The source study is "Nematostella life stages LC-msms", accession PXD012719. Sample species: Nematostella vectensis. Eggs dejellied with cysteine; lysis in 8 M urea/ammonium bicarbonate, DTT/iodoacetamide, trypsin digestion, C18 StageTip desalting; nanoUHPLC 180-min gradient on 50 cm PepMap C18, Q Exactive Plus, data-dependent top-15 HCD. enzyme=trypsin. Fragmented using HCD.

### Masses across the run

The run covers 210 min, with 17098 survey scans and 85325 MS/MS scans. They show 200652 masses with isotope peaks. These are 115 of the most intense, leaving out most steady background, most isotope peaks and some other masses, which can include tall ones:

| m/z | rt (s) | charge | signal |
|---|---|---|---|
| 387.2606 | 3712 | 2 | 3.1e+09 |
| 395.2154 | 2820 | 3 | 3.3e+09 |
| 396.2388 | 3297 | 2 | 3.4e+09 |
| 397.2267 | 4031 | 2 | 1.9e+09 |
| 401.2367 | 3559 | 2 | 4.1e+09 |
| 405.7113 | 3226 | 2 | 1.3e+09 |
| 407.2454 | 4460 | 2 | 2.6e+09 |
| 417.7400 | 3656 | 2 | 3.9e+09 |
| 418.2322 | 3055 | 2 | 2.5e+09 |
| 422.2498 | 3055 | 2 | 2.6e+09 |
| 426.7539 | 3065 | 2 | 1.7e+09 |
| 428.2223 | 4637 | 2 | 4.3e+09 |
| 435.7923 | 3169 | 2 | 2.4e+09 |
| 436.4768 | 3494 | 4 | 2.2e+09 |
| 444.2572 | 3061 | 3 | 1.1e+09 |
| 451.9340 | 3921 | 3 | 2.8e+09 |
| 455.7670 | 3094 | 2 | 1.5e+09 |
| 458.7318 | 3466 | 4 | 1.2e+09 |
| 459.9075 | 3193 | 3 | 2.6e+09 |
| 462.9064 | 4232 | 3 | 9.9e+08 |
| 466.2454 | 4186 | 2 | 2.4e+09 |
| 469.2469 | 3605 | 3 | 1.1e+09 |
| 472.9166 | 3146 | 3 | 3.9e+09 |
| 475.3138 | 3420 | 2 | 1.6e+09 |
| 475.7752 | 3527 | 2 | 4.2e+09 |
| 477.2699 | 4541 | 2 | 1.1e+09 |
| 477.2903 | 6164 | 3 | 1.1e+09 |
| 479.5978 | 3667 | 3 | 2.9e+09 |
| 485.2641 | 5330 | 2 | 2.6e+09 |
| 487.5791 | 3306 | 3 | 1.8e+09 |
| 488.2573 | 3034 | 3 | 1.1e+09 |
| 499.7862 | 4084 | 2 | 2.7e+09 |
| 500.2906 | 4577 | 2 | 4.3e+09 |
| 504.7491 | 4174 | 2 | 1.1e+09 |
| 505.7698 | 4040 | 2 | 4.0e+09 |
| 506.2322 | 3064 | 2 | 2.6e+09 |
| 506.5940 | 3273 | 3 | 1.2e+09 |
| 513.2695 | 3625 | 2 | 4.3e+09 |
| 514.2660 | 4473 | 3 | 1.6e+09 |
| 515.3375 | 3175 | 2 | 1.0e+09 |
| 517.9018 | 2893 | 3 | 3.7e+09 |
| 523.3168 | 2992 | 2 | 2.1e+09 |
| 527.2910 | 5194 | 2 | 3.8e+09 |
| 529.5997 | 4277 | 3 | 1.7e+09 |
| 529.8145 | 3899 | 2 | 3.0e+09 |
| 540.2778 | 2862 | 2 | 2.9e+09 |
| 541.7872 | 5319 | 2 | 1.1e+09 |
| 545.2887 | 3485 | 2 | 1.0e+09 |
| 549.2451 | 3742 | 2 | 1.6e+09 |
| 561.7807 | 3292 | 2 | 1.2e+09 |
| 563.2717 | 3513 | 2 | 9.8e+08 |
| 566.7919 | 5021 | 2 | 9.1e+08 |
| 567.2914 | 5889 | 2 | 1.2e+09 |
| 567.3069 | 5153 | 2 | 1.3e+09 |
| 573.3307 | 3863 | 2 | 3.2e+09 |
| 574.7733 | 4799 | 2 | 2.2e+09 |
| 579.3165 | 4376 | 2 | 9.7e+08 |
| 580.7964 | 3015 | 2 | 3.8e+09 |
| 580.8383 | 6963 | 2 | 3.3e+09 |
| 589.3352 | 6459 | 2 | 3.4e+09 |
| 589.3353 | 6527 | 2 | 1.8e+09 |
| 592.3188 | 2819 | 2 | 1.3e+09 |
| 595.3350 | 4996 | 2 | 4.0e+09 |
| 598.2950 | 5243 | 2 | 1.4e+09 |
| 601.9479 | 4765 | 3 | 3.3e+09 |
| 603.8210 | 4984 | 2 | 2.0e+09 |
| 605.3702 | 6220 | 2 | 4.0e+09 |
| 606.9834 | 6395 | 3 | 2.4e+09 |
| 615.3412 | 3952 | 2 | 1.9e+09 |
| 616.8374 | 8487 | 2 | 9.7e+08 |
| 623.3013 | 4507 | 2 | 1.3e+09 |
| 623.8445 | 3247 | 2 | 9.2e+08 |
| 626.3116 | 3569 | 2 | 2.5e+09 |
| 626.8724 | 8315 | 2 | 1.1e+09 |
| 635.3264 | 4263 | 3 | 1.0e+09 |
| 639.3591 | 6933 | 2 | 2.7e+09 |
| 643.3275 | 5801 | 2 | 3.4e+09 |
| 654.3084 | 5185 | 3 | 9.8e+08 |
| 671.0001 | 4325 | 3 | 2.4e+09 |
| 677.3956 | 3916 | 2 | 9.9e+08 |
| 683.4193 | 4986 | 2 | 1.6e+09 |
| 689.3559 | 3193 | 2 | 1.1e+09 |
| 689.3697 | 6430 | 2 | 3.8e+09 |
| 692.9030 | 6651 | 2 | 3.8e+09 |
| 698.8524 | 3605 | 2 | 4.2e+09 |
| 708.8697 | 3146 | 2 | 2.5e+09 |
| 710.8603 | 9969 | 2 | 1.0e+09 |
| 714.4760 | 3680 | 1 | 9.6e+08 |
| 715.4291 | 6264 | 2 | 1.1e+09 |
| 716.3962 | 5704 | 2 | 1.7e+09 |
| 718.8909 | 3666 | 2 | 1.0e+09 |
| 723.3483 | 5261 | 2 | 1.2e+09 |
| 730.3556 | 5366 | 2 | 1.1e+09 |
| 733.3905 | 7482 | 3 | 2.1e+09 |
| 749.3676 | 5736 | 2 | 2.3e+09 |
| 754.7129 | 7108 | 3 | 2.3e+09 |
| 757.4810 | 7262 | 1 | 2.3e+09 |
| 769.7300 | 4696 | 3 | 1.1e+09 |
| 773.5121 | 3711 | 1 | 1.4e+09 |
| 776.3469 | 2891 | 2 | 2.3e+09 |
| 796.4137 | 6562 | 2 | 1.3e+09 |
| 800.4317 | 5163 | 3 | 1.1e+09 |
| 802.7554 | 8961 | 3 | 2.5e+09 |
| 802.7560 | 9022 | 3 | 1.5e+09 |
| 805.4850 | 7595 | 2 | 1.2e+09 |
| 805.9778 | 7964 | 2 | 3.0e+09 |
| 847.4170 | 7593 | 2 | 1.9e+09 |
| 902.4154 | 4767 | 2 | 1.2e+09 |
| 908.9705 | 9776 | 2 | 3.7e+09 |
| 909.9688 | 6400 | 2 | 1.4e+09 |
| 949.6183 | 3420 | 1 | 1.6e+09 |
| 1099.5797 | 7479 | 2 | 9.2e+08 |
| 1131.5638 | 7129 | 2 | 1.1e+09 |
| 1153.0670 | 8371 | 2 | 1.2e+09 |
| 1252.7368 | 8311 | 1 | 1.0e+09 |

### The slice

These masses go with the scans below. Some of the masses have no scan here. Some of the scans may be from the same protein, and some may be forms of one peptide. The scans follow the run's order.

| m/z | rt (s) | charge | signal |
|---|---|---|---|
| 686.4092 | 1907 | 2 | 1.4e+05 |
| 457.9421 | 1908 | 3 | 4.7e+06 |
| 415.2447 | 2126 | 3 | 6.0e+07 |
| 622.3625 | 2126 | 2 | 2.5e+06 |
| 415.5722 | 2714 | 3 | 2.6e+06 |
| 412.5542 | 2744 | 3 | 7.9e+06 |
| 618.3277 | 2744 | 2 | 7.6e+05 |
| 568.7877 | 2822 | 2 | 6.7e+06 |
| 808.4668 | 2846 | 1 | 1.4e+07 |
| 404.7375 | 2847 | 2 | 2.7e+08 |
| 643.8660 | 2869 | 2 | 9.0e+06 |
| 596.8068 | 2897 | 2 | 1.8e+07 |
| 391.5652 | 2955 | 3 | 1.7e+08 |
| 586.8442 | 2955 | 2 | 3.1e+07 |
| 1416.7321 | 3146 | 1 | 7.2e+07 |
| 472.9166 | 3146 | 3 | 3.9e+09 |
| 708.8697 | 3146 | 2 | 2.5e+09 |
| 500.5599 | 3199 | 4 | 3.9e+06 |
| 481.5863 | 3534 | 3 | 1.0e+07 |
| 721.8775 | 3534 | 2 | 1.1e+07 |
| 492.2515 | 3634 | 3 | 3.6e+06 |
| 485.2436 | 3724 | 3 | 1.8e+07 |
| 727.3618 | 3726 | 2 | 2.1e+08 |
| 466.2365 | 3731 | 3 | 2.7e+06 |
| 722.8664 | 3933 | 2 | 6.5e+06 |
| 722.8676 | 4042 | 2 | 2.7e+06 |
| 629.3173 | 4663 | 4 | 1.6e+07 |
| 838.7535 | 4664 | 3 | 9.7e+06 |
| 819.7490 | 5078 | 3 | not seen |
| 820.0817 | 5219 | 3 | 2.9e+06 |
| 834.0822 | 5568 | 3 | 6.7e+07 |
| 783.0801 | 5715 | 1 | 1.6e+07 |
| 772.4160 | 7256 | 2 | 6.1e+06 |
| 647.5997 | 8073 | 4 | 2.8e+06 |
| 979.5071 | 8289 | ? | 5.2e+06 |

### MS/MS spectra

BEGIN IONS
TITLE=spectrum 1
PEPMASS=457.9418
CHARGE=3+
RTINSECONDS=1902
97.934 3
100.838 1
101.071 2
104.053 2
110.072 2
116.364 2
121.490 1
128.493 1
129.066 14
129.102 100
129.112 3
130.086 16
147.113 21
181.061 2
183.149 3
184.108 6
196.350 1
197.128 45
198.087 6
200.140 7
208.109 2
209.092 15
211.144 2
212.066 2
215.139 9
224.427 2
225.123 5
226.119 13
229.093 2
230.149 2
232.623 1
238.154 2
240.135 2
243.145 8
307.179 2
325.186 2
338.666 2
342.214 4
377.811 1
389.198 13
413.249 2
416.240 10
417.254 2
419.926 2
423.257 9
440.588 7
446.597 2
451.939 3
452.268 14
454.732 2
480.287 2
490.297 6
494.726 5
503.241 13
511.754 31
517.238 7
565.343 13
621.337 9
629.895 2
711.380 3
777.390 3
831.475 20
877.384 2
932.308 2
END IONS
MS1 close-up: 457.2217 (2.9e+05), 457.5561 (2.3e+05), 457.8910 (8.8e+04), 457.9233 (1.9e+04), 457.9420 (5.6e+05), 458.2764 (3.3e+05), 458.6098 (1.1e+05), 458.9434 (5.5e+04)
Peak labels: 147.113 -> y1, 490.297 -> y4, 621.337 -> y5, 831.475 -> y7, 416.240 -> y7++, 480.287 -> y8++, 565.343 -> y10++, 419.926 -> y11+++, 243.145 -> b2, 342.214 -> b3, 413.249 -> b4, 129.102 -> y1-H2O, 130.086 -> y1-NH3, 226.119 -> b2-NH3, 325.186 -> b3-NH3, 451.939 -> precursor-H2O+++, 452.268 -> precursor-NH3+++, 104.053 -> M immonium
Putative peptide: NKVAKPLMNTKK
Estimated confidence: confident
From: Vitellogenin (NEMVEDRAFT_v1g205229, A7S177)

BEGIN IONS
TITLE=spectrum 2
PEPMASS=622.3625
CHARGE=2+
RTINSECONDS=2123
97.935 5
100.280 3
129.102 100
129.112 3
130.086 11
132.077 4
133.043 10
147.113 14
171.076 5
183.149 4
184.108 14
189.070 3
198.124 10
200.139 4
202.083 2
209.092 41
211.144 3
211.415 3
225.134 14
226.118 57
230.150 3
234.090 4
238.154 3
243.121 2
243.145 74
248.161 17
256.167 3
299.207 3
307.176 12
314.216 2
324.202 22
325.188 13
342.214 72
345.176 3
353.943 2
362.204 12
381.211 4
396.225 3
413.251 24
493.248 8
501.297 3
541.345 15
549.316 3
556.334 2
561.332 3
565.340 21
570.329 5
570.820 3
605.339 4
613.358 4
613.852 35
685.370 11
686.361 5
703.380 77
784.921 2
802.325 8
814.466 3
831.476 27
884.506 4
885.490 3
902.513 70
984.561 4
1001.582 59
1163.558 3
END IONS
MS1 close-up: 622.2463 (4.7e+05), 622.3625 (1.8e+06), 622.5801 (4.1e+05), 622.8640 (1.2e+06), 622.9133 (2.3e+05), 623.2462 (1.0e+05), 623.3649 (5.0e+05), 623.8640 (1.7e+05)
Relative to scan 1, this peptide measures about 128.09 Da lighter. Recurring here: scan 1's b2, b3, b4 and y1. Shifted by that mass, divided by the ion's charge: that scan's y4 to 362.204 (y3 here), y5 to 493.248 (y4 here), y7 to 703.380 (y6 here), y10++ to 501.297 (y9++ here).
Peak labels: 147.113 -> y1, 248.161 -> y2, 362.204 -> y3, 493.248 -> y4, 703.380 -> y6, 831.476 -> y7, 902.513 -> y8, 1001.582 -> y9, 501.297 -> y9++, 565.340 -> y10++, 243.145 -> b2, 342.214 -> b3, 413.251 -> b4, 541.345 -> b5, 549.316 -> b10++, 129.102 -> y1-H2O, 130.086 -> y1-NH3, 230.150 -> y2-H2O, 345.176 -> y3-NH3, 685.370 -> y6-H2O, 686.361 -> y6-NH3, 884.506 -> y8-H2O, 885.490 -> y8-NH3, 984.561 -> y9-NH3, 556.334 -> y10-H2O++, 225.134 -> b2-H2O, 226.118 -> b2-NH3, 324.202 -> b3-H2O, 325.188 -> b3-NH3, 396.225 -> b4-NH3, 314.216 -> a3, 613.358 -> precursor-H2O++, 613.852 -> precursor-NH3++, 183.149 -> internal-PL-CO, 200.139 -> internal-AK, 211.144 -> internal-PL, 299.207 -> internal-KVA
Putative peptide: NKVAKPLMNTK
Estimated confidence: confident
From: Vitellogenin (NEMVEDRAFT_v1g205229, A7S177)

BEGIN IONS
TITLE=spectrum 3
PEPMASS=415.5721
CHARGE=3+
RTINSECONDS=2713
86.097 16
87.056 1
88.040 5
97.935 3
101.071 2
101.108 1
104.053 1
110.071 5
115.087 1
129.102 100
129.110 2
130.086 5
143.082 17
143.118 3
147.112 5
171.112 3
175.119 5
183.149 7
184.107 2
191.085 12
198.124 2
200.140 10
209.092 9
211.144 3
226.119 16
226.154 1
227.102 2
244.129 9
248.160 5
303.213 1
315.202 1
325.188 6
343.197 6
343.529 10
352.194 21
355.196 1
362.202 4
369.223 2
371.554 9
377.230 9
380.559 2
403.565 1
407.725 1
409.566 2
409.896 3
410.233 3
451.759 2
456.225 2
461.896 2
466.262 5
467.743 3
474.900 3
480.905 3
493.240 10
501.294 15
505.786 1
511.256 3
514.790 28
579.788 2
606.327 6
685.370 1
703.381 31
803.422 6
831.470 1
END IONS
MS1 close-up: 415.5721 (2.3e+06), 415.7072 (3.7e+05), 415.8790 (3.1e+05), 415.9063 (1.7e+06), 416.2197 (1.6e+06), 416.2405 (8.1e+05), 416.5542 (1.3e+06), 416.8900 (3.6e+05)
Against scan 2, this peptide measures about 0.98 Da heavier. The peaks in common include scan 2's y1, y2, y3, y4, y6, y7 and y9++. Shifted by that mass: that scan's b2 to 244.129, b3 to 343.197.
Peak labels: 147.112 -> y1, 248.160 -> y2, 362.202 -> y3, 493.240 -> y4, 606.327 -> y5, 703.381 -> y6, 352.194 -> y6++, 831.470 -> y7, 451.759 -> y8++, 501.294 -> y9++, 377.230 -> y10+++, 244.129 -> b2, 343.197 -> b3, 129.102 -> y1-H2O, 130.086 -> y1-NH3, 685.370 -> y6-H2O, 407.725 -> y7-NH3++, 226.119 -> b2-H2O, 227.102 -> b2-NH3, 325.188 -> b3-H2O, 88.040 -> a1, 315.202 -> a3, 409.566 -> precursor-H2O+++, 409.896 -> precursor-NH3+++, 456.225 -> internal-PLMN, 86.097 -> L/I immonium, 87.056 -> N immonium, 101.108 -> K immonium, 104.053 -> M immonium, 410.233 -> precursor-NH3+++ M+1
Putative peptide: N(deam)KVAKPLMNTK
Estimated confidence: confident
From: Vitellogenin (NEMVEDRAFT_v1g205229, A7S177)

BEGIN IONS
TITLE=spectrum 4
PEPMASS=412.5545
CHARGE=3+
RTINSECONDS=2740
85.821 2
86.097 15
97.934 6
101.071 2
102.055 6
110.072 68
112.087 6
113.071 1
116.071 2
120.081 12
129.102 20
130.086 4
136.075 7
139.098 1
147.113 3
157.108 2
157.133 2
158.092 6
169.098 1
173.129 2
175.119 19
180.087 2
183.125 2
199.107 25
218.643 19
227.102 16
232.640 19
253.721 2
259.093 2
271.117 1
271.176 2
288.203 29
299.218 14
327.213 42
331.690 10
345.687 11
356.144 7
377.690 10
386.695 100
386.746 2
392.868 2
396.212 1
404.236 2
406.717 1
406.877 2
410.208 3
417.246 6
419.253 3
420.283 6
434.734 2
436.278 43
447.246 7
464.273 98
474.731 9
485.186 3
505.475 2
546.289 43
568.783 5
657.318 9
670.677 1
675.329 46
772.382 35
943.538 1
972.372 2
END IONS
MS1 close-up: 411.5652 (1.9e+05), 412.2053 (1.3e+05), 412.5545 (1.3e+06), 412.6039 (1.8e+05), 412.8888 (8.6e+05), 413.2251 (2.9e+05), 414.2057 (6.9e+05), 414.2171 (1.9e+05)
Peak labels: 175.119 -> y1, 288.203 -> y2, 417.246 -> y3, 546.289 -> y4, 675.329 -> y5, 772.382 -> y6, 386.695 -> y6++, 327.213 -> b3, 464.273 -> b4, 232.640 -> b4++, 345.687 -> b6++, 410.208 -> b7++, 474.731 -> b8++, 157.108 -> y1-H2O, 158.092 -> y1-NH3, 271.176 -> y2-NH3, 657.318 -> y5-H2O, 377.690 -> y6-H2O++, 447.246 -> b4-NH3, 299.218 -> a3, 436.278 -> a4, 406.877 -> precursor-NH3+++, 199.107 -> internal-PE-CO, 227.102 -> internal-PE, 259.093 -> internal-EE, 356.144 -> internal-PEE, 485.186 -> internal-PEEE, 86.097 -> L/I immonium, 102.055 -> E immonium, 110.072 -> H immonium, 112.087 -> R-NH3 immonium
Putative peptide: RAVHPEEELR
Estimated confidence: confident
From: Vitellogenin (NEMVEDRAFT_v1g205229, A7S177)

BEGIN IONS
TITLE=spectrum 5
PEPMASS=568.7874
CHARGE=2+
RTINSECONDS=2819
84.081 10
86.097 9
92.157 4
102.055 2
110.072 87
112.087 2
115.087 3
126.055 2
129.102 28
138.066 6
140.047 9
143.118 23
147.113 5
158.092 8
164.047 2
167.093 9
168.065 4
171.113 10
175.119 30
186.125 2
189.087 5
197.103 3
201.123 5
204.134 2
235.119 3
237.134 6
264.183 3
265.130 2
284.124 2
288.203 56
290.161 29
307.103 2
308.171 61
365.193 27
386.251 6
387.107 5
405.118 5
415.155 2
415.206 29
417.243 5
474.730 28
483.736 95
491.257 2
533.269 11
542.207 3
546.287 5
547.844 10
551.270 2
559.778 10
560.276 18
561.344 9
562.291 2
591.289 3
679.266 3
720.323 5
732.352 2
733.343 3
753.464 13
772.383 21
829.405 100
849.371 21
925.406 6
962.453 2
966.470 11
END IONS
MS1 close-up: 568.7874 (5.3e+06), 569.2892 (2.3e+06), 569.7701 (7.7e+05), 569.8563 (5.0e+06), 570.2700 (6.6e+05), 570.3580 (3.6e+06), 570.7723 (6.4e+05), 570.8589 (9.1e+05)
Relative to scan 4, this peptide measures about 99.08 Da lighter. Shared peaks include scan 4's y1, y2, y3 and y4.
Peak labels: 175.119 -> y1, 288.203 -> y2, 417.243 -> y3, 546.287 -> y4, 732.352 -> y5, 829.405 -> y6, 415.206 -> y6++, 966.470 -> y7, 483.736 -> y7++, 533.269 -> y8++, 171.113 -> b2, 308.171 -> b3, 591.289 -> b5, 720.323 -> b6, 849.371 -> b7, 962.453 -> b8, 158.092 -> y1-NH3, 474.730 -> y7-H2O++, 290.161 -> b3-H2O, 143.118 -> a2, 559.778 -> precursor-H2O++, 560.276 -> precursor-NH3++, 235.119 -> internal-HP, 237.134 -> internal-VH, 284.124 -> internal-PE(cam), 542.207 -> internal-PE(cam)EE, 86.097 -> L/I immonium, 102.055 -> E immonium, 110.072 -> H immonium, 112.087 -> R-NH3 immonium
Putative peptide: AVHPE(cam)EELR
Estimated confidence: fairly confident
From: Vitellogenin (NEMVEDRAFT_v1g205229, A7S177)

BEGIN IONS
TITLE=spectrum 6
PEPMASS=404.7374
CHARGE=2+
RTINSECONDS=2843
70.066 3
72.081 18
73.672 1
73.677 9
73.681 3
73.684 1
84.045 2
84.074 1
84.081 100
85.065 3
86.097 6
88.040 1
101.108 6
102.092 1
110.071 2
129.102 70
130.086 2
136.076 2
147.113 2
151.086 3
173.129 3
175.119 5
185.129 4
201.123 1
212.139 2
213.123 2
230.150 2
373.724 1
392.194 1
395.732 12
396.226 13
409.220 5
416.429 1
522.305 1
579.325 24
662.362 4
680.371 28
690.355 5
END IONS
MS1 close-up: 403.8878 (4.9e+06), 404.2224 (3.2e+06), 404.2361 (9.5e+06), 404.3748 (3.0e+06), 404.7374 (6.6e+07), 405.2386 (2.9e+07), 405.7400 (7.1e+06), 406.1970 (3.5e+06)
Peak labels: 175.119 -> y1, 409.220 -> y3, 522.305 -> y4, 579.325 -> y5, 680.371 -> y6, 230.150 -> b2, 392.194 -> y3-NH3, 662.362 -> y6-H2O, 212.139 -> b2-H2O, 213.123 -> b2-NH3, 101.108 -> a1, 395.732 -> precursor-H2O++, 396.226 -> precursor-NH3++, 84.081 -> K-NH3 immonium, 86.097 -> L/I immonium
Putative peptide: KTGLSFR
Estimated confidence: confident
From: Vitellogenin (NEMVEDRAFT_v1g205229, A7S177)

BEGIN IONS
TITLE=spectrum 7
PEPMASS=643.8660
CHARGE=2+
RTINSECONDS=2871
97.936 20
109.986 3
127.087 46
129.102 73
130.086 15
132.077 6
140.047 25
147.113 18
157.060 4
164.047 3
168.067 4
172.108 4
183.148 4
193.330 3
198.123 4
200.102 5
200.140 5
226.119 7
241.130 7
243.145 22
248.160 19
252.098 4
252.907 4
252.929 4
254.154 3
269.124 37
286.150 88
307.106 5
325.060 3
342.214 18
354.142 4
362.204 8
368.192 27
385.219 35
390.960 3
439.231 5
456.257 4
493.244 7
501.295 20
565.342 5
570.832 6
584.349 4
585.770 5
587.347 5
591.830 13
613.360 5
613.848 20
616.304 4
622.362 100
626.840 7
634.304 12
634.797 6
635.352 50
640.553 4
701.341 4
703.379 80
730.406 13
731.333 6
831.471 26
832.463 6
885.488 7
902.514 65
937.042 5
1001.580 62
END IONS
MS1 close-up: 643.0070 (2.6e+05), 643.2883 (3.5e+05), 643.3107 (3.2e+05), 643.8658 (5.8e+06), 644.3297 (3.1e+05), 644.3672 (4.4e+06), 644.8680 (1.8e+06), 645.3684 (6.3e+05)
Against scan 2, this peptide measures about 43.01 Da heavier. Recurring here: scan 2's y3, y4, y6, y7, y8, y9, y9++ and y10++. Moved by the same mass: scan 2's b2 to 286.150, b3 to 385.219, b4 to 456.257, b5 to 584.349.
Peak labels: 147.113 -> y1, 248.160 -> y2, 362.204 -> y3, 493.244 -> y4, 703.379 -> y6, 831.471 -> y7, 902.514 -> y8, 1001.580 -> y9, 501.295 -> y9++, 565.342 -> y10++, 286.150 -> b2, 385.219 -> b3, 456.257 -> b4, 584.349 -> b5, 129.102 -> y1-H2O, 130.086 -> y1-NH3, 885.488 -> y8-NH3, 269.124 -> b2-NH3, 368.192 -> b3-NH3, 439.231 -> b4-NH3, 635.352 -> precursor-NH3++, 200.140 -> internal-AK
Putative peptide: (carb)-NKVAKPLMNTK
Estimated confidence: leaning
From: Vitellogenin (NEMVEDRAFT_v1g205229, A7S177), if the peptide is right

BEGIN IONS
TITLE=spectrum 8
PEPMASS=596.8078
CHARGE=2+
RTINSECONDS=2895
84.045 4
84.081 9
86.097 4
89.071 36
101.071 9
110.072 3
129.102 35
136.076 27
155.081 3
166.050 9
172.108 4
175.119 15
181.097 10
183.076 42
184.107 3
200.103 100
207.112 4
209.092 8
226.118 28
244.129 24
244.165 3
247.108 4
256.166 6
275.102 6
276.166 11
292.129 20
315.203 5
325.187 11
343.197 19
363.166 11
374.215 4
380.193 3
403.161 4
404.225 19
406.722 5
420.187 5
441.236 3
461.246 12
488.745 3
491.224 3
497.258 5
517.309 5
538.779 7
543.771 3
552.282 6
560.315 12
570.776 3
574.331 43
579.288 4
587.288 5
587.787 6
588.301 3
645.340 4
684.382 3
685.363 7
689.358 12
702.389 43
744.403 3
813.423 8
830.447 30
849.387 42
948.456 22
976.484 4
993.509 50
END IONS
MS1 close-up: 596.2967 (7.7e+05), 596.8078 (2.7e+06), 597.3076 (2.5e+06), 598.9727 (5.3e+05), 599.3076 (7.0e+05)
Peak labels: 175.119 -> y1, 276.166 -> y2, 404.225 -> y3, 517.309 -> y4, 574.331 -> y5, 702.389 -> y6, 830.447 -> y7, 993.509 -> y8, 497.258 -> y8++, 200.103 -> b2, 363.166 -> b3, 491.224 -> b4, 684.382 -> y6-H2O, 685.363 -> y6-NH3, 813.423 -> y7-NH3, 406.722 -> y7-H2O++, 976.484 -> y8-NH3, 488.745 -> y8-NH3++, 552.282 -> y9-H2O++, 183.076 -> b2-NH3, 172.108 -> a2, 292.129 -> internal-QY, 325.187 -> internal-IQT-H2O, 343.197 -> internal-IQT, 420.187 -> internal-QYQ, 84.045 -> Q-NH3 immonium, 86.097 -> L/I immonium, 101.071 -> Q immonium, 136.076 -> Y immonium
Putative peptide: AQYQQGIQTR
Estimated confidence: confident
From: Vitellogenin (NEMVEDRAFT_v1g205229, A7S177)

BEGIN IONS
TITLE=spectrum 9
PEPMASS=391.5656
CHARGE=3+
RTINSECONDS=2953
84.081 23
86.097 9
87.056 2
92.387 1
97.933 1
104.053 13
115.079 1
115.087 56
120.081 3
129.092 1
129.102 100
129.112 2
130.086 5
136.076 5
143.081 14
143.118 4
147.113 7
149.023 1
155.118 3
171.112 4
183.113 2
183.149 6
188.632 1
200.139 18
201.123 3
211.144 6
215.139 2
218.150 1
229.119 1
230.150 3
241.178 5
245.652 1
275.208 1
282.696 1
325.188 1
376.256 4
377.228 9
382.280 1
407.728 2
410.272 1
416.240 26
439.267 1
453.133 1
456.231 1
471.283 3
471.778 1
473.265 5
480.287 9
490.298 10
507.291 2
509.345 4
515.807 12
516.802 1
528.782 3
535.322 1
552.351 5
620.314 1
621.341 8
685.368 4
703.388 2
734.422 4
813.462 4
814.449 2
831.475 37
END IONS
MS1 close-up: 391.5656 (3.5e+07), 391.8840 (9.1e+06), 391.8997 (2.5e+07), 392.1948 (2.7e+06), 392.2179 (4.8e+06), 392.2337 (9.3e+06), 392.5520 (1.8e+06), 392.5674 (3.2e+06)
Compared with scan 1, this peptide measures about 199.13 Da lighter. The peaks in common include scan 1's y1, y4, y5, y7, y7++ and y8++. Shifted by that mass: that scan's b3 to 143.081 (b1 here).
Peak labels: 147.113 -> y1, 275.208 -> y2, 376.256 -> y3, 188.632 -> y3++, 490.298 -> y4, 245.652 -> y4++, 621.341 -> y5, 734.422 -> y6, 831.475 -> y7, 416.240 -> y7++, 480.287 -> y8++, 515.807 -> y9++, 143.081 -> b1, 439.267 -> b4, 552.351 -> b5, 129.102 -> y1-H2O, 130.086 -> y1-NH3, 813.462 -> y7-H2O, 814.449 -> y7-NH3, 407.728 -> y7-NH3++, 471.283 -> y8-H2O++, 471.778 -> y8-NH3++, 507.291 -> y9-NH3++, 325.188 -> b3-NH3, 535.322 -> b5-NH3, 115.087 -> a1, 183.149 -> internal-PL-CO, 200.139 -> internal-AK, 211.144 -> internal-PL, 230.150 -> internal-TK, 456.231 -> internal-PLMN, 685.368 -> internal-PLMNTK, 84.081 -> K-NH3 immonium, 86.097 -> L/I immonium, 87.056 -> N immonium, 104.053 -> M immonium
Putative peptide: (carb)-VAKPLMNTKK
Estimated confidence: fairly confident
From: Vitellogenin (NEMVEDRAFT_v1g205229, A7S177)

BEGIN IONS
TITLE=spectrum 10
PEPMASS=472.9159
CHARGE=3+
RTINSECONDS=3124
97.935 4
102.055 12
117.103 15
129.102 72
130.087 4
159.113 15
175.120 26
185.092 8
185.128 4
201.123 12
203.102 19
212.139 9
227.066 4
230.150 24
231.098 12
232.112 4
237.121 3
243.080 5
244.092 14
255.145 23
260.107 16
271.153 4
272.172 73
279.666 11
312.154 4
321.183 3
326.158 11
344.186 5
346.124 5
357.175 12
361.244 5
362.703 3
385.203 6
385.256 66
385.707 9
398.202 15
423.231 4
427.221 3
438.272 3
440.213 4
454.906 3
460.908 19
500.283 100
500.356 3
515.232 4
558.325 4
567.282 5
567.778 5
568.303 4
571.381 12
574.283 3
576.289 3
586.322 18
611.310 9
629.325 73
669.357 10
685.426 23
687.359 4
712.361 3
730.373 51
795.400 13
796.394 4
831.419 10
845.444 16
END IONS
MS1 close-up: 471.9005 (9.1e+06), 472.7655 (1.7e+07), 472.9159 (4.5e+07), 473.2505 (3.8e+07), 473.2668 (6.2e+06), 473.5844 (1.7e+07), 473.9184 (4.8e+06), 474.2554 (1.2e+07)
Peak labels: 175.120 -> y1, 272.172 -> y2, 385.256 -> y3, 500.283 -> y4, 629.325 -> y5, 730.373 -> y6, 831.419 -> y7, 230.150 -> b2, 237.121 -> b4++, 586.322 -> b5, 344.186 -> b6++, 255.145 -> y2-NH3, 611.310 -> y5-H2O, 712.361 -> y6-H2O, 357.175 -> y6-NH3++, 212.139 -> b2-H2O, 568.303 -> b5-H2O, 669.357 -> b6-H2O, 385.707 -> b7-H2O++, 558.325 -> a5, 185.092 -> internal-TT-H2O, 203.102 -> internal-TT, 231.098 -> internal-TE, 244.092 -> internal-QD, 346.124 -> internal-TED, 102.055 -> E immonium
Putative peptide: TKQDLTTEDIPR
Estimated confidence: confident
From: Vitellogenin (NEMVEDRAFT_v1g205229, A7S177)

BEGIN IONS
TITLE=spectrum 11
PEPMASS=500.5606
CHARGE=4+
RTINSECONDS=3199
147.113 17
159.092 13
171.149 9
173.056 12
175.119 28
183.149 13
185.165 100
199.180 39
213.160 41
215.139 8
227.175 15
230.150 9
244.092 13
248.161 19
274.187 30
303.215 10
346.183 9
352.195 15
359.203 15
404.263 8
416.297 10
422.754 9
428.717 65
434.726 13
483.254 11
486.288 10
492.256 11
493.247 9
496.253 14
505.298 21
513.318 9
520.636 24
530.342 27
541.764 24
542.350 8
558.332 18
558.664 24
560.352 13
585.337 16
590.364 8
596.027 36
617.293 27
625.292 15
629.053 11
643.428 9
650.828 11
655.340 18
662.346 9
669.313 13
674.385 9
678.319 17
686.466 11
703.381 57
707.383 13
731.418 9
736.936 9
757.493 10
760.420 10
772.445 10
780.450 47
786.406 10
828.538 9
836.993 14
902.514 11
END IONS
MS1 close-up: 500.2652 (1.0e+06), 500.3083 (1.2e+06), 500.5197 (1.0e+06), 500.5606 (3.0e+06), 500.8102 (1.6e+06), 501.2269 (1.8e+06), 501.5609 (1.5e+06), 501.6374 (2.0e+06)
Peak labels: 147.113 -> y1, 248.161 -> y2, 493.247 -> y4, 703.381 -> y6, 352.195 -> y6++, 902.514 -> y8, 736.936 -> y13++, 780.450 -> y14++, 520.636 -> y14+++, 836.993 -> y15++, 558.332 -> y15+++, 596.027 -> y16+++, 629.053 -> y17+++, 213.160 -> b2, 230.150 -> y2-H2O, 185.165 -> a2, 558.664 -> y15+++ M+1
Putative peptide: LVLLSTKNKVAKPLMNTK at M+1
Estimated confidence: confident
From: Vitellogenin (NEMVEDRAFT_v1g205229, A7S177)

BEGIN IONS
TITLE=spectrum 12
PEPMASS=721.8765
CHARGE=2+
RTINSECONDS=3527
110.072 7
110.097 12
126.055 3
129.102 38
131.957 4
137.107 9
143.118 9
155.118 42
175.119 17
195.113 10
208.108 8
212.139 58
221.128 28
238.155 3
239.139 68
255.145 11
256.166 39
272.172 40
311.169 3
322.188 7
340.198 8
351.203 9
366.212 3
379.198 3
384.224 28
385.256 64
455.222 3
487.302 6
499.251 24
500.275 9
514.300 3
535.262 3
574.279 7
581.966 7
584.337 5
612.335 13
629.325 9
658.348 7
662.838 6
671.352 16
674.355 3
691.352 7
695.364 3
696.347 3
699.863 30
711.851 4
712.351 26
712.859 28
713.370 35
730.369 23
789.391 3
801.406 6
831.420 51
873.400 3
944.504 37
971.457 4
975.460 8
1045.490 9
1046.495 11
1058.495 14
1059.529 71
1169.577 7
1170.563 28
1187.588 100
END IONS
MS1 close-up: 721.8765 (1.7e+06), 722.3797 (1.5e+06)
Compared with scan 10, the neutral mass is about 26.01 Da heavier. Shared peaks include that scan's y1, y2, y3, y5, y6 and y7. Moved by the same mass: that scan's b2 to 256.166, b5 to 612.335.
Peak labels: 175.119 -> y1, 272.172 -> y2, 385.256 -> y3, 629.325 -> y5, 730.369 -> y6, 831.420 -> y7, 944.504 -> y8, 1059.529 -> y9, 1187.588 -> y10, 658.348 -> y11++, 256.166 -> b2, 384.224 -> b3, 499.251 -> b4, 612.335 -> b5, 1058.495 -> b9, 255.145 -> y2-NH3, 1169.577 -> y10-H2O, 1170.563 -> y10-NH3, 238.155 -> b2-H2O, 239.139 -> b2-NH3, 366.212 -> b3-H2O, 584.337 -> a5
Putative peptide: (+26)-TKQDLTTEDIPR
Estimated confidence: fairly confident
From: Vitellogenin (NEMVEDRAFT_v1g205229, A7S177)

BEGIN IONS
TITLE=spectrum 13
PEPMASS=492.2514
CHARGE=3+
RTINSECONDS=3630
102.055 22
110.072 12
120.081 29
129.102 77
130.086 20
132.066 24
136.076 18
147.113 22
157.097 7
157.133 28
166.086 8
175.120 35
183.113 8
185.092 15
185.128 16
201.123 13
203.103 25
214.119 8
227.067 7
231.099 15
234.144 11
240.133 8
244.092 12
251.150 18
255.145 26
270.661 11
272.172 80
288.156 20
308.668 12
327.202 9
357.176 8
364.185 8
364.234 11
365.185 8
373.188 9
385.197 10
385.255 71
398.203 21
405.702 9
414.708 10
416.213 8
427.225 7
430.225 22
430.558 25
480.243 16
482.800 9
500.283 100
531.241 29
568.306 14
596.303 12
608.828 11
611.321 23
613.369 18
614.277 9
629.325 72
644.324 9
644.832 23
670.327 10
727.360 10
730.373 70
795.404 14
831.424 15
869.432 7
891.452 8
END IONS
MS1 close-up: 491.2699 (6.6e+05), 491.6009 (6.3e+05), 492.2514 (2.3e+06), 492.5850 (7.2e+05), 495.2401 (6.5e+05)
Relative to scan 10, this peptide measures about 58.01 Da heavier. Shared peaks include scan 10's y1, y2, y3, y4, y5, y6 and y7. Shifted by that mass, divided by the ion's charge: that scan's b2 to 288.156, b5 to 644.324, b6++ to 373.188.
Peak labels: 175.120 -> y1, 272.172 -> y2, 385.255 -> y3, 500.283 -> y4, 629.325 -> y5, 730.373 -> y6, 831.424 -> y7, 288.156 -> b2, 416.213 -> b3, 531.241 -> b4, 644.324 -> b5, 373.188 -> b6++, 255.145 -> y2-NH3, 611.321 -> y5-H2O, 357.176 -> y6-NH3++, 398.203 -> b3-H2O, 727.360 -> b6-H2O, 364.185 -> b6-H2O++, 414.708 -> b7-H2O++, 185.092 -> internal-TT-H2O, 203.103 -> internal-TT, 231.099 -> internal-TE, 244.092 -> internal-QD, 102.055 -> E immonium
Putative peptide: TK(cm)QDLTTEDIPR
Estimated confidence: leaning
From: Vitellogenin (NEMVEDRAFT_v1g205229, A7S177), if the peptide is right

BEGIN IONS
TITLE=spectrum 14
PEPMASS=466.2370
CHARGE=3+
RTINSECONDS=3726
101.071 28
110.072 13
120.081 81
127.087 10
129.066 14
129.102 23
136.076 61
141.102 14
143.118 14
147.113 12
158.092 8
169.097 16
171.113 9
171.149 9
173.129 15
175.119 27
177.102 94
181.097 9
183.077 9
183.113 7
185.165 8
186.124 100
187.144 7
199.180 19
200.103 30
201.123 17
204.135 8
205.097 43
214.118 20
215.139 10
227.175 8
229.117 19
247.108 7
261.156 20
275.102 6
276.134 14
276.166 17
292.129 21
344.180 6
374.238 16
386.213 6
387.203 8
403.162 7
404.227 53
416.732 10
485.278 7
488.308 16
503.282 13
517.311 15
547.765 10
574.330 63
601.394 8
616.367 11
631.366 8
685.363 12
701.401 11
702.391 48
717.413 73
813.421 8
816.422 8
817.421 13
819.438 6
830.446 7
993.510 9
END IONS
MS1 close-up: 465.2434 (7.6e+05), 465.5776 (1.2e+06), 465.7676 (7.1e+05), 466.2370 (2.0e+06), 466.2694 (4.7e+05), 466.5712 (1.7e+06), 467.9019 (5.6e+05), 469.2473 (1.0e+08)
Compared with scan 8, this peptide measures about 204.09 Da heavier. Shared peaks include scan 8's y1, y2, y3, y4, y5, y6, y7 and y8.
Peak labels: 175.119 -> y1, 276.166 -> y2, 404.227 -> y3, 517.311 -> y4, 574.330 -> y5, 702.391 -> y6, 830.446 -> y7, 993.510 -> y8, 205.097 -> b2, 276.134 -> b3, 158.092 -> y1-NH3, 386.213 -> y3-H2O, 387.203 -> y3-NH3, 685.363 -> y6-NH3, 813.421 -> y7-NH3, 177.102 -> a2, 143.118 -> internal-GI-CO, 171.113 -> internal-GI, 200.103 -> internal-AQ, 292.129 -> internal-QY, 101.071 -> Q immonium, 120.081 -> F immonium, 136.076 -> Y immonium
Putative peptide: GFAQYQQGIQTR
Estimated confidence: confident
From: Vitellogenin (NEMVEDRAFT_v1g205229, A7S177)

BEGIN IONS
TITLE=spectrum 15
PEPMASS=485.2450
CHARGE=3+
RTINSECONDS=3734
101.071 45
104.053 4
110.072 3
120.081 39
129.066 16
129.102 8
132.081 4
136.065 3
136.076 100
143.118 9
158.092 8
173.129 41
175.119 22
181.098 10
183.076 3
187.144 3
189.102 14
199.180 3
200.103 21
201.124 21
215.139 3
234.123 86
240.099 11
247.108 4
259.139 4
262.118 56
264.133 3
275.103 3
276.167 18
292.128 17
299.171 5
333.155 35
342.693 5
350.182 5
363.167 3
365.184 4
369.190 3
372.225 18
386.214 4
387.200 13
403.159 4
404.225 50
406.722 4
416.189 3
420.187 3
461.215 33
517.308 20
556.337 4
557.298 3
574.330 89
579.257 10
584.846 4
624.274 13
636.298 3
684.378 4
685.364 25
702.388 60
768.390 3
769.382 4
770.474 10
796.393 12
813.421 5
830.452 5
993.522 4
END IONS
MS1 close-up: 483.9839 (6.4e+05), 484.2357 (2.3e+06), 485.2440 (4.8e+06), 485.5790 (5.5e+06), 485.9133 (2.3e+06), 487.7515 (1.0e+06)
Against scan 14, the neutral mass is about 57.02 Da heavier. Shared peaks include that scan's y1, y2, y3, y4, y5, y6, y7 and y8. Shifted by that mass: scan 14's b2 to 262.118, b3 to 333.155.
Peak labels: 175.119 -> y1, 276.167 -> y2, 404.225 -> y3, 517.308 -> y4, 574.330 -> y5, 702.388 -> y6, 830.452 -> y7, 993.522 -> y8, 262.118 -> b2, 333.155 -> b3, 461.215 -> b4, 624.274 -> b5, 158.092 -> y1-NH3, 259.139 -> y2-NH3, 386.214 -> y3-H2O, 387.200 -> y3-NH3, 557.298 -> y5-NH3, 684.378 -> y6-H2O, 685.364 -> y6-NH3, 342.693 -> y6-H2O++, 813.421 -> y7-NH3, 406.722 -> y7-H2O++, 234.123 -> a2, 200.103 -> internal-AQ, 264.133 -> internal-QY-CO, 292.128 -> internal-QY, 299.171 -> internal-QGI, 363.167 -> internal-AQY, 420.187 -> internal-QYQ, 101.071 -> Q immonium, 120.081 -> F immonium, 136.076 -> Y immonium
Putative peptide: (cam)-GFAQYQQGIQTR
Estimated confidence: leaning
From: Vitellogenin (NEMVEDRAFT_v1g205229, A7S177), if the peptide is right

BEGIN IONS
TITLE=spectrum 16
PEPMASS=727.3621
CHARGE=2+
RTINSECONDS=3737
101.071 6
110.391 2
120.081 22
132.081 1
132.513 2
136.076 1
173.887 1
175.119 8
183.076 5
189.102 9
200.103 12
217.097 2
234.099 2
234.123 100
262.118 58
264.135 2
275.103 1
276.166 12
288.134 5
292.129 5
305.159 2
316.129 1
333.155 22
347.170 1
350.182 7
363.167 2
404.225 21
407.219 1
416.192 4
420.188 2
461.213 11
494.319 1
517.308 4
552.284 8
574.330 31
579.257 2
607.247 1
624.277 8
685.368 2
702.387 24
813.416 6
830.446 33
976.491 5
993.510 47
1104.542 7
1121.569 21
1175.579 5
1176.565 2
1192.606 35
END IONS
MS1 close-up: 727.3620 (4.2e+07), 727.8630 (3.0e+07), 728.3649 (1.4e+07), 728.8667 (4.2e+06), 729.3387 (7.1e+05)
Relative to scan 14, this peptide measures about 57.02 Da heavier. Recurring here: that scan's y1, y2, y3, y4, y5, y6, y7 and y8. Moved by the same mass: that scan's b2 to 262.118, b3 to 333.155.
Peak labels: 175.119 -> y1, 276.166 -> y2, 404.225 -> y3, 517.308 -> y4, 574.330 -> y5, 702.387 -> y6, 830.446 -> y7, 993.510 -> y8, 1121.569 -> y9, 1192.606 -> y10, 262.118 -> b2, 333.155 -> b3, 461.213 -> b4, 624.277 -> b5, 685.368 -> y6-NH3, 813.416 -> y7-NH3, 976.491 -> y8-NH3, 1104.542 -> y9-NH3, 552.284 -> y9-H2O++, 1175.579 -> y10-NH3, 607.247 -> b5-NH3, 234.123 -> a2, 305.159 -> a3, 200.103 -> internal-AQ, 264.135 -> internal-QY-CO, 292.129 -> internal-QY, 347.170 -> internal-FAQ, 363.167 -> internal-AQY, 420.188 -> internal-QYQ, 101.071 -> Q immonium, 120.081 -> F immonium, 136.076 -> Y immonium
Putative peptide: (cam)-GFAQYQQGIQTR
Estimated confidence: leaning
From: Vitellogenin (NEMVEDRAFT_v1g205229, A7S177), if the peptide is right

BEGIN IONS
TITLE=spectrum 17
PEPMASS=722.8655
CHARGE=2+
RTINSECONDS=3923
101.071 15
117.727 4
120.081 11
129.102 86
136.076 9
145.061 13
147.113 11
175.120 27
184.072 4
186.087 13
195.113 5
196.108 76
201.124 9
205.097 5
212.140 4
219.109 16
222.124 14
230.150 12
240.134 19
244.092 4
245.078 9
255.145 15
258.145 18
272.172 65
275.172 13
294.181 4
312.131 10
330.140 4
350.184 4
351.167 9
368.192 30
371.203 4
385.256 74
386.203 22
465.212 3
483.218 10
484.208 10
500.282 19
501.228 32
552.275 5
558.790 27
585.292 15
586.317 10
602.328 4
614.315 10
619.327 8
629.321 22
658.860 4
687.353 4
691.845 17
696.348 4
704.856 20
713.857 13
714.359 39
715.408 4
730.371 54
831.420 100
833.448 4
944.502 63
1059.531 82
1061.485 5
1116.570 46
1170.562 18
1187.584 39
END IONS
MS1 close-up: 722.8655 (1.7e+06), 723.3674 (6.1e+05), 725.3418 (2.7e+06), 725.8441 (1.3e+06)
Against scan 10, the neutral mass is about 27.99 Da heavier. Shared peaks include scan 10's y1, y2, y3, y4, y5, y6 and y7. Shifted by that mass: that scan's b2 to 258.145, b5 to 614.315.
Peak labels: 175.120 -> y1, 272.172 -> y2, 385.256 -> y3, 500.282 -> y4, 629.321 -> y5, 730.371 -> y6, 831.420 -> y7, 944.502 -> y8, 1059.531 -> y9, 1187.584 -> y10, 258.145 -> b2, 386.203 -> b3, 501.228 -> b4, 614.315 -> b5, 255.145 -> y2-NH3, 1170.562 -> y10-NH3, 585.292 -> y10-H2O++, 240.134 -> b2-H2O, 368.192 -> b3-H2O, 483.218 -> b4-H2O, 484.208 -> b4-NH3, 230.150 -> a2, 586.317 -> a5, 713.857 -> precursor-H2O++, 714.359 -> precursor-NH3++, 244.092 -> internal-QD, 245.078 -> internal-ED, 101.071 -> Q immonium
Putative peptide: TK(fo)QDLTTEDIPR
Estimated confidence: tentative
Close rivals: (fo)-TKQDLTTEDIPR (doubtful)
Localization is not certain.
From: Vitellogenin (NEMVEDRAFT_v1g205229, A7S177)

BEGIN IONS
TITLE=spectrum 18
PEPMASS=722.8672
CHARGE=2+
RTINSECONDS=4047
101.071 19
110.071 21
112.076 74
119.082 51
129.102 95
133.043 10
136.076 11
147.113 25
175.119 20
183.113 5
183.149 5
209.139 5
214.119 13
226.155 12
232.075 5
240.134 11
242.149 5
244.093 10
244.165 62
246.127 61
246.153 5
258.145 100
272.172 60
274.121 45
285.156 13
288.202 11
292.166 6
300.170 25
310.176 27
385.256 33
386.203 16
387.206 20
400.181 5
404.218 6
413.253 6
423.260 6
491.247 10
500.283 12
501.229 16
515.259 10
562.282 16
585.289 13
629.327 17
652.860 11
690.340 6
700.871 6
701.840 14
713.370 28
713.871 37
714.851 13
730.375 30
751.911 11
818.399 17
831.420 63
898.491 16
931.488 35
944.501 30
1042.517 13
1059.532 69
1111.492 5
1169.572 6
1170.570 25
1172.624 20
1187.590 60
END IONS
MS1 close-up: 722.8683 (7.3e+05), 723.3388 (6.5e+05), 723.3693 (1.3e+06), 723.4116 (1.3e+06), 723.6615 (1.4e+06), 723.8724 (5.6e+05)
Relative to scan 10, the neutral mass is about 27.99 Da heavier. Shared peaks include scan 10's y1, y2, y3, y4, y5, y6 and y7. Moved by the same mass: that scan's b2 to 258.145.
Peak labels: 175.119 -> y1, 272.172 -> y2, 385.256 -> y3, 500.283 -> y4, 629.327 -> y5, 730.375 -> y6, 831.420 -> y7, 944.501 -> y8, 1059.532 -> y9, 1187.590 -> y10, 258.145 -> b2, 386.203 -> b3, 501.229 -> b4, 1169.572 -> y10-H2O, 1170.570 -> y10-NH3, 585.289 -> y10-H2O++, 240.134 -> b2-H2O, 244.093 -> internal-QD, 285.156 -> internal-K(fo)Q, 400.181 -> internal-K(fo)QD, 101.071 -> Q immonium
Putative peptide: TK(fo)QDLTTEDIPR
Estimated confidence: leaning
Close rivals: (fo)-TKQDLTTEDIPR (doubtful)
Localization is not certain.
From: Vitellogenin (NEMVEDRAFT_v1g205229, A7S177)

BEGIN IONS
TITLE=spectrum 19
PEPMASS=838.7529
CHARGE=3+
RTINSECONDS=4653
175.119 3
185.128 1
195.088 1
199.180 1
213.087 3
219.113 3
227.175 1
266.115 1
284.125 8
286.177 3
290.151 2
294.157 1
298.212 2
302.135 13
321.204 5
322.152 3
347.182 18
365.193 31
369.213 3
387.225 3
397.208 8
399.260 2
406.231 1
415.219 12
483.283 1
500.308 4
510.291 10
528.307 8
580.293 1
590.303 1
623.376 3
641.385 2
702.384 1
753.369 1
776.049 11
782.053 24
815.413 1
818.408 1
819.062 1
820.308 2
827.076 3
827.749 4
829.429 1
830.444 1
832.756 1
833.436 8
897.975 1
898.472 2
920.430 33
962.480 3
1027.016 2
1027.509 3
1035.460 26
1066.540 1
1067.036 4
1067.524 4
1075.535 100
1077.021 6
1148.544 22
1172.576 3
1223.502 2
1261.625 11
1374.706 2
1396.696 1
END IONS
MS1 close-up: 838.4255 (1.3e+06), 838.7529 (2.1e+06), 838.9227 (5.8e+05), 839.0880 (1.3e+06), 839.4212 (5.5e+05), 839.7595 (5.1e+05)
Against scan 14, this peptide measures about 1117.55 Da heavier. Recurring here: scan 14's y1, y6 and y7.
Peak labels: 175.119 -> y1, 702.384 -> y6, 830.444 -> y7, 1396.696 -> y12, 833.436 -> y14++, 897.975 -> y15++, 962.480 -> y16++, 1027.016 -> y17++, 1075.535 -> y18++, 1172.576 -> y19++, 782.053 -> y19+++, 365.193 -> b3, 1066.540 -> y18-H2O++, 1067.036 -> y18-NH3++, 347.182 -> b3-H2O, 832.756 -> precursor-H2O+++, 219.113 -> internal-FA, 294.157 -> internal-VH(cam), 898.472 -> y15++ M+1, 1027.509 -> y17++ M+1
Putative peptide: AVH(cam)PEEELRGFAQYQQGIQTR
Estimated confidence: fairly confident
Close rivals: (cam)-AVHPEEELRGFAQYQQGIQTR (doubtful)
Localization is not certain.
From: Vitellogenin (NEMVEDRAFT_v1g205229, A7S177)

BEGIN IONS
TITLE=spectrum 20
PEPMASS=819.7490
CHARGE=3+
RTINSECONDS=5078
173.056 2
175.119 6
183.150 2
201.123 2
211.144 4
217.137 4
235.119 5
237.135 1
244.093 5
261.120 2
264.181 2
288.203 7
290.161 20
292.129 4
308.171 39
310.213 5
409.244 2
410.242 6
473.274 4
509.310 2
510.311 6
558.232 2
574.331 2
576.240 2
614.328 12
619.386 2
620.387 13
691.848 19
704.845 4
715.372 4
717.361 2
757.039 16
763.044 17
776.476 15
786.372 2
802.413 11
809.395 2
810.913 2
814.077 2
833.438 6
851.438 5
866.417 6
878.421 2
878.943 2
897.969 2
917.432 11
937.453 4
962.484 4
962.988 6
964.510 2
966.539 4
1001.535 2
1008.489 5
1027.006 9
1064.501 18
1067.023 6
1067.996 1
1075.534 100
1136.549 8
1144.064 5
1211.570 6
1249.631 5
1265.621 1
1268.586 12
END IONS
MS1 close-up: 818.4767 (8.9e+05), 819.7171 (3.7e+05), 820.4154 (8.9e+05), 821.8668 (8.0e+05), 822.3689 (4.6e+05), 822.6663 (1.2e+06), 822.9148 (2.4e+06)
Relative to scan 19, the neutral mass is about 57.01 Da lighter. Recurring here: scan 19's y1, y14++, y15++, y16++, y17++ and y18++. Shifted by that mass, divided by the ion's charge: that scan's y19++ to 1144.064, y19+++ to 763.044.
Peak labels: 175.119 -> y1, 574.331 -> y5, 833.438 -> y14++, 897.969 -> y15++, 962.484 -> y16++, 1027.006 -> y17++, 1075.534 -> y18++, 717.361 -> y18+++, 1144.064 -> y19++, 763.044 -> y19+++, 308.171 -> b3, 1265.621 -> b11, 878.421 -> b15++, 1067.023 -> y18-NH3++, 290.161 -> b3-H2O, 814.077 -> precursor-NH3+++, 235.119 -> internal-HP, 237.135 -> internal-VH, 292.129 -> internal-QY, 962.988 -> y16++ M+1
Putative peptide: AVHPEEELRGFAQYQQGIQTR
Estimated confidence: confident
From: Vitellogenin (NEMVEDRAFT_v1g205229, A7S177)

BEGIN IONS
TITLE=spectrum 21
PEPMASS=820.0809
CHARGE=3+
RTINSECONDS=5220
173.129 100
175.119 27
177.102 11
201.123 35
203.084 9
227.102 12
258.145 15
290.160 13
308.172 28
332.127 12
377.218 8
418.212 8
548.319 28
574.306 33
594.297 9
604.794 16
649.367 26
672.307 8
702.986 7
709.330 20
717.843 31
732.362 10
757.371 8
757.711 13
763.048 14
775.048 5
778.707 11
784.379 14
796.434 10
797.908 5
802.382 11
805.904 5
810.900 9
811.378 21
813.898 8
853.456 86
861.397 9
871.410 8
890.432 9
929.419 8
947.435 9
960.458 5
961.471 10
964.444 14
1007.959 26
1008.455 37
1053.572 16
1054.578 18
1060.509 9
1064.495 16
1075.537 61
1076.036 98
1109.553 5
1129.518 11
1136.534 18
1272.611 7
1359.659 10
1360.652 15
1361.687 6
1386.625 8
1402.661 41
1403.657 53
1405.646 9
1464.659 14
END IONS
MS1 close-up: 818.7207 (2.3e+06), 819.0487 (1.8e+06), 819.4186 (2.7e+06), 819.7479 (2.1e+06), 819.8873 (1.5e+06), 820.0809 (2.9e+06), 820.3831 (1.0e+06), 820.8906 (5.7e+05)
Peak labels: nothing assigned
Putative peptide: none found

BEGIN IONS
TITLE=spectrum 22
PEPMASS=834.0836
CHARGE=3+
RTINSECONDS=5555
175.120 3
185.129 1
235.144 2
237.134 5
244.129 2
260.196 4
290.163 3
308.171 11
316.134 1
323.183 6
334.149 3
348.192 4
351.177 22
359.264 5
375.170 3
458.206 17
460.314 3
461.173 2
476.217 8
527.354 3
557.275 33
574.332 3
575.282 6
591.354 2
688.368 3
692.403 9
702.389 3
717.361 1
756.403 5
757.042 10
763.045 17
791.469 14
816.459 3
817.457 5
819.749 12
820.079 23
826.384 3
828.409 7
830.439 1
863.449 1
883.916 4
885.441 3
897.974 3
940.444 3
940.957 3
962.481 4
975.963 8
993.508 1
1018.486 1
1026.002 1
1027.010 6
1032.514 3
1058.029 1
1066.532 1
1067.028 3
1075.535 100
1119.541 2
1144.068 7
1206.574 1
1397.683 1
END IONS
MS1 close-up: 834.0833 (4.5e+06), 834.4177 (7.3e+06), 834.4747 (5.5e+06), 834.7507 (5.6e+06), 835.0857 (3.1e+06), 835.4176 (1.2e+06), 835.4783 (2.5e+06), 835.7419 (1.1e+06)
Against scan 19, the neutral mass is about 14.01 Da lighter. The peaks in common include that scan's y1, y6, y7, y15++, y16++, y17++ and y18++. Shifted by that mass: that scan's b3 to 351.177.
Peak labels: 175.120 -> y1, 574.332 -> y5, 702.389 -> y6, 830.439 -> y7, 993.508 -> y8, 897.974 -> y15++, 962.481 -> y16++, 1027.010 -> y17++, 1075.535 -> y18++, 717.361 -> y18+++, 1144.068 -> y19++, 763.045 -> y19+++, 351.177 -> b3, 1018.486 -> y17-NH3++, 1066.532 -> y18-H2O++, 1067.028 -> y18-NH3++, 323.183 -> a3, 828.409 -> precursor-NH3+++, 237.134 -> internal-VH
Putative peptide: (carb)-AVHPEEELRGFAQYQQGIQTR
Estimated confidence: leaning
From: Vitellogenin (NEMVEDRAFT_v1g205229, A7S177), if the peptide is right

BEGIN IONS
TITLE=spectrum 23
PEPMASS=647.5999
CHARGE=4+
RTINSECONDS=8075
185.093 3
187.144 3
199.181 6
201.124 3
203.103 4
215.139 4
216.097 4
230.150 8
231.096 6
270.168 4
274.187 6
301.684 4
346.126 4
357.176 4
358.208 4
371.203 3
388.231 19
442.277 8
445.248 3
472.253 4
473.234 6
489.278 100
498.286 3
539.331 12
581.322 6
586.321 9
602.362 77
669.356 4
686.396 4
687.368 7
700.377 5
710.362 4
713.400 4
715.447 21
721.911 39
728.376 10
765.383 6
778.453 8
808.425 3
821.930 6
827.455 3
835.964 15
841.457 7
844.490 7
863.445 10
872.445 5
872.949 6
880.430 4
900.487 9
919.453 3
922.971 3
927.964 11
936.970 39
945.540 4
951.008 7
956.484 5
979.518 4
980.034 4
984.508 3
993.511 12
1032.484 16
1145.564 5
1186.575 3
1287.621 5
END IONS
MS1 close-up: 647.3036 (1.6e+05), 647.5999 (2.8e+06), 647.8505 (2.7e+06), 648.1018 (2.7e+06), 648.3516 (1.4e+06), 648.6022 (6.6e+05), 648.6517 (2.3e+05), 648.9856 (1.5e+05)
Peak labels: 274.187 -> y2, 388.231 -> y3, 489.278 -> y4, 602.362 -> y5, 301.684 -> y5++, 715.447 -> y6, 844.490 -> y7, 945.540 -> y8, 721.911 -> y12++, 778.453 -> y13++, 835.964 -> y14++, 900.487 -> y15++, 951.008 -> y16++, 230.150 -> b2, 358.208 -> b3, 473.234 -> b4, 586.321 -> b5, 687.368 -> b6, 1032.484 -> b9, 1145.564 -> b10, 765.383 -> b13++, 821.930 -> b14++, 872.445 -> b15++, 936.970 -> b16++, 993.511 -> b17++, 700.377 -> b18+++, 371.203 -> y3-NH3, 472.253 -> y4-NH3, 827.455 -> y7-NH3, 713.400 -> y12-NH3++, 669.356 -> b6-H2O, 863.445 -> b15-H2O++, 927.964 -> b16-H2O++, 984.508 -> b17-H2O++, 185.093 -> internal-TT-H2O, 187.144 -> internal-LT-CO, 203.103 -> internal-TT, 215.139 -> internal-LT, 216.097 -> internal-TN, 231.096 -> internal-TE, 346.126 -> internal-TED, 357.176 -> internal-QDL, 498.286 -> internal-IPRM, 728.376 -> internal-PRMITE, 872.949 -> b15++ M+1
Putative peptide: TKQDLTTEDIPRMITEIITNVR
Estimated confidence: confident
From: Vitellogenin (NEMVEDRAFT_v1g205229, A7S177)

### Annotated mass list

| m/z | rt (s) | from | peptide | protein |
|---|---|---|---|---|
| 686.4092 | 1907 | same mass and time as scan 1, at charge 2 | NKVAKPLMNTKK | Vitellogenin (A7S177) |
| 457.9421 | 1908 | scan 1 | NKVAKPLMNTKK | Vitellogenin (A7S177) |
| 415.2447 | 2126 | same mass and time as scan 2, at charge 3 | NKVAKPLMNTK | Vitellogenin (A7S177) |
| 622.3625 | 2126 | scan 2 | NKVAKPLMNTK | Vitellogenin (A7S177) |
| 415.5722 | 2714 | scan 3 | N(deam)KVAKPLMNTK | Vitellogenin (A7S177) |
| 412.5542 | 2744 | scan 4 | RAVHPEEELR | Vitellogenin (A7S177) |
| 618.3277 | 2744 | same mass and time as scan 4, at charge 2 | RAVHPEEELR | Vitellogenin (A7S177) |
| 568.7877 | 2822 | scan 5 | AVHPE(cam)EELR | Vitellogenin (A7S177) |
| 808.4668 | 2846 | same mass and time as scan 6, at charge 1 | KTGLSFR | Vitellogenin (A7S177) |
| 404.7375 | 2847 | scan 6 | KTGLSFR | Vitellogenin (A7S177) |
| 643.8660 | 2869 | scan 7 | (carb)-NKVAKPLMNTK (uncertain) | Vitellogenin (A7S177), if the peptide is right |
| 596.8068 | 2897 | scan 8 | AQYQQGIQTR | Vitellogenin (A7S177) |
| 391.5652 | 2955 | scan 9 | (carb)-VAKPLMNTKK | Vitellogenin (A7S177) |
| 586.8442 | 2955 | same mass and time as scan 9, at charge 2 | (carb)-VAKPLMNTKK | Vitellogenin (A7S177) |
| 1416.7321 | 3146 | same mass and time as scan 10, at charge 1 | TKQDLTTEDIPR | Vitellogenin (A7S177) |
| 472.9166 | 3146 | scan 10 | TKQDLTTEDIPR | Vitellogenin (A7S177) |
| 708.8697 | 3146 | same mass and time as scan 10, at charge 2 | TKQDLTTEDIPR | Vitellogenin (A7S177) |
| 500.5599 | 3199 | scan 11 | LVLLSTKNKVAKPLMNTK at M+1 | Vitellogenin (A7S177) |
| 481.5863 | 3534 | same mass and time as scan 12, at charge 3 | (+26)-TKQDLTTEDIPR | Vitellogenin (A7S177) |
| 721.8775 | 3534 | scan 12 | (+26)-TKQDLTTEDIPR | Vitellogenin (A7S177) |
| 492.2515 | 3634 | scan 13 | TK(cm)QDLTTEDIPR (uncertain) | Vitellogenin (A7S177), if the peptide is right |
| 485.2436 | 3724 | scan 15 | (cam)-GFAQYQQGIQTR (uncertain) | Vitellogenin (A7S177), if the peptide is right |
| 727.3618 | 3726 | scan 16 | (cam)-GFAQYQQGIQTR (uncertain) | Vitellogenin (A7S177), if the peptide is right |
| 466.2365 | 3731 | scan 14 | GFAQYQQGIQTR | Vitellogenin (A7S177) |
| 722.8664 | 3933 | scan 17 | TK(fo)QDLTTEDIPR (site uncertain) | Vitellogenin (A7S177) |
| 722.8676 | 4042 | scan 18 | TK(fo)QDLTTEDIPR (site uncertain) | Vitellogenin (A7S177) |
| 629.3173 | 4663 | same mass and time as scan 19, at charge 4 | AVH(cam)PEEELRGFAQYQQGIQTR (site uncertain) | Vitellogenin (A7S177) |
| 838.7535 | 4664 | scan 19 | AVH(cam)PEEELRGFAQYQQGIQTR (site uncertain) | Vitellogenin (A7S177) |
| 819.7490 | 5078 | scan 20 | AVHPEEELRGFAQYQQGIQTR | Vitellogenin (A7S177) |
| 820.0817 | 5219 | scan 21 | unassigned | - |
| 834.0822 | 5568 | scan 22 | (carb)-AVHPEEELRGFAQYQQGIQTR (uncertain) | Vitellogenin (A7S177), if the peptide is right |
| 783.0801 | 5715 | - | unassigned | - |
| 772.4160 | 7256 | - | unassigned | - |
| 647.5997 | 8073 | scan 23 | TKQDLTTEDIPRMITEIITNVR | Vitellogenin (A7S177) |
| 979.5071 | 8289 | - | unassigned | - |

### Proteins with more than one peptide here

- Scans 1, 2, 3, 4, 5, 6, 8, 9, 10, 11, 12, 14, 17, 18, 19, 20 and 23: 12 peptides of Vitellogenin (NEMVEDRAFT_v1g205229, A7S177). These scans cover residues 337-382 and 392-413 of its 1488 residues. Scans 7, 13, 15, 16 and 22 may belong here too.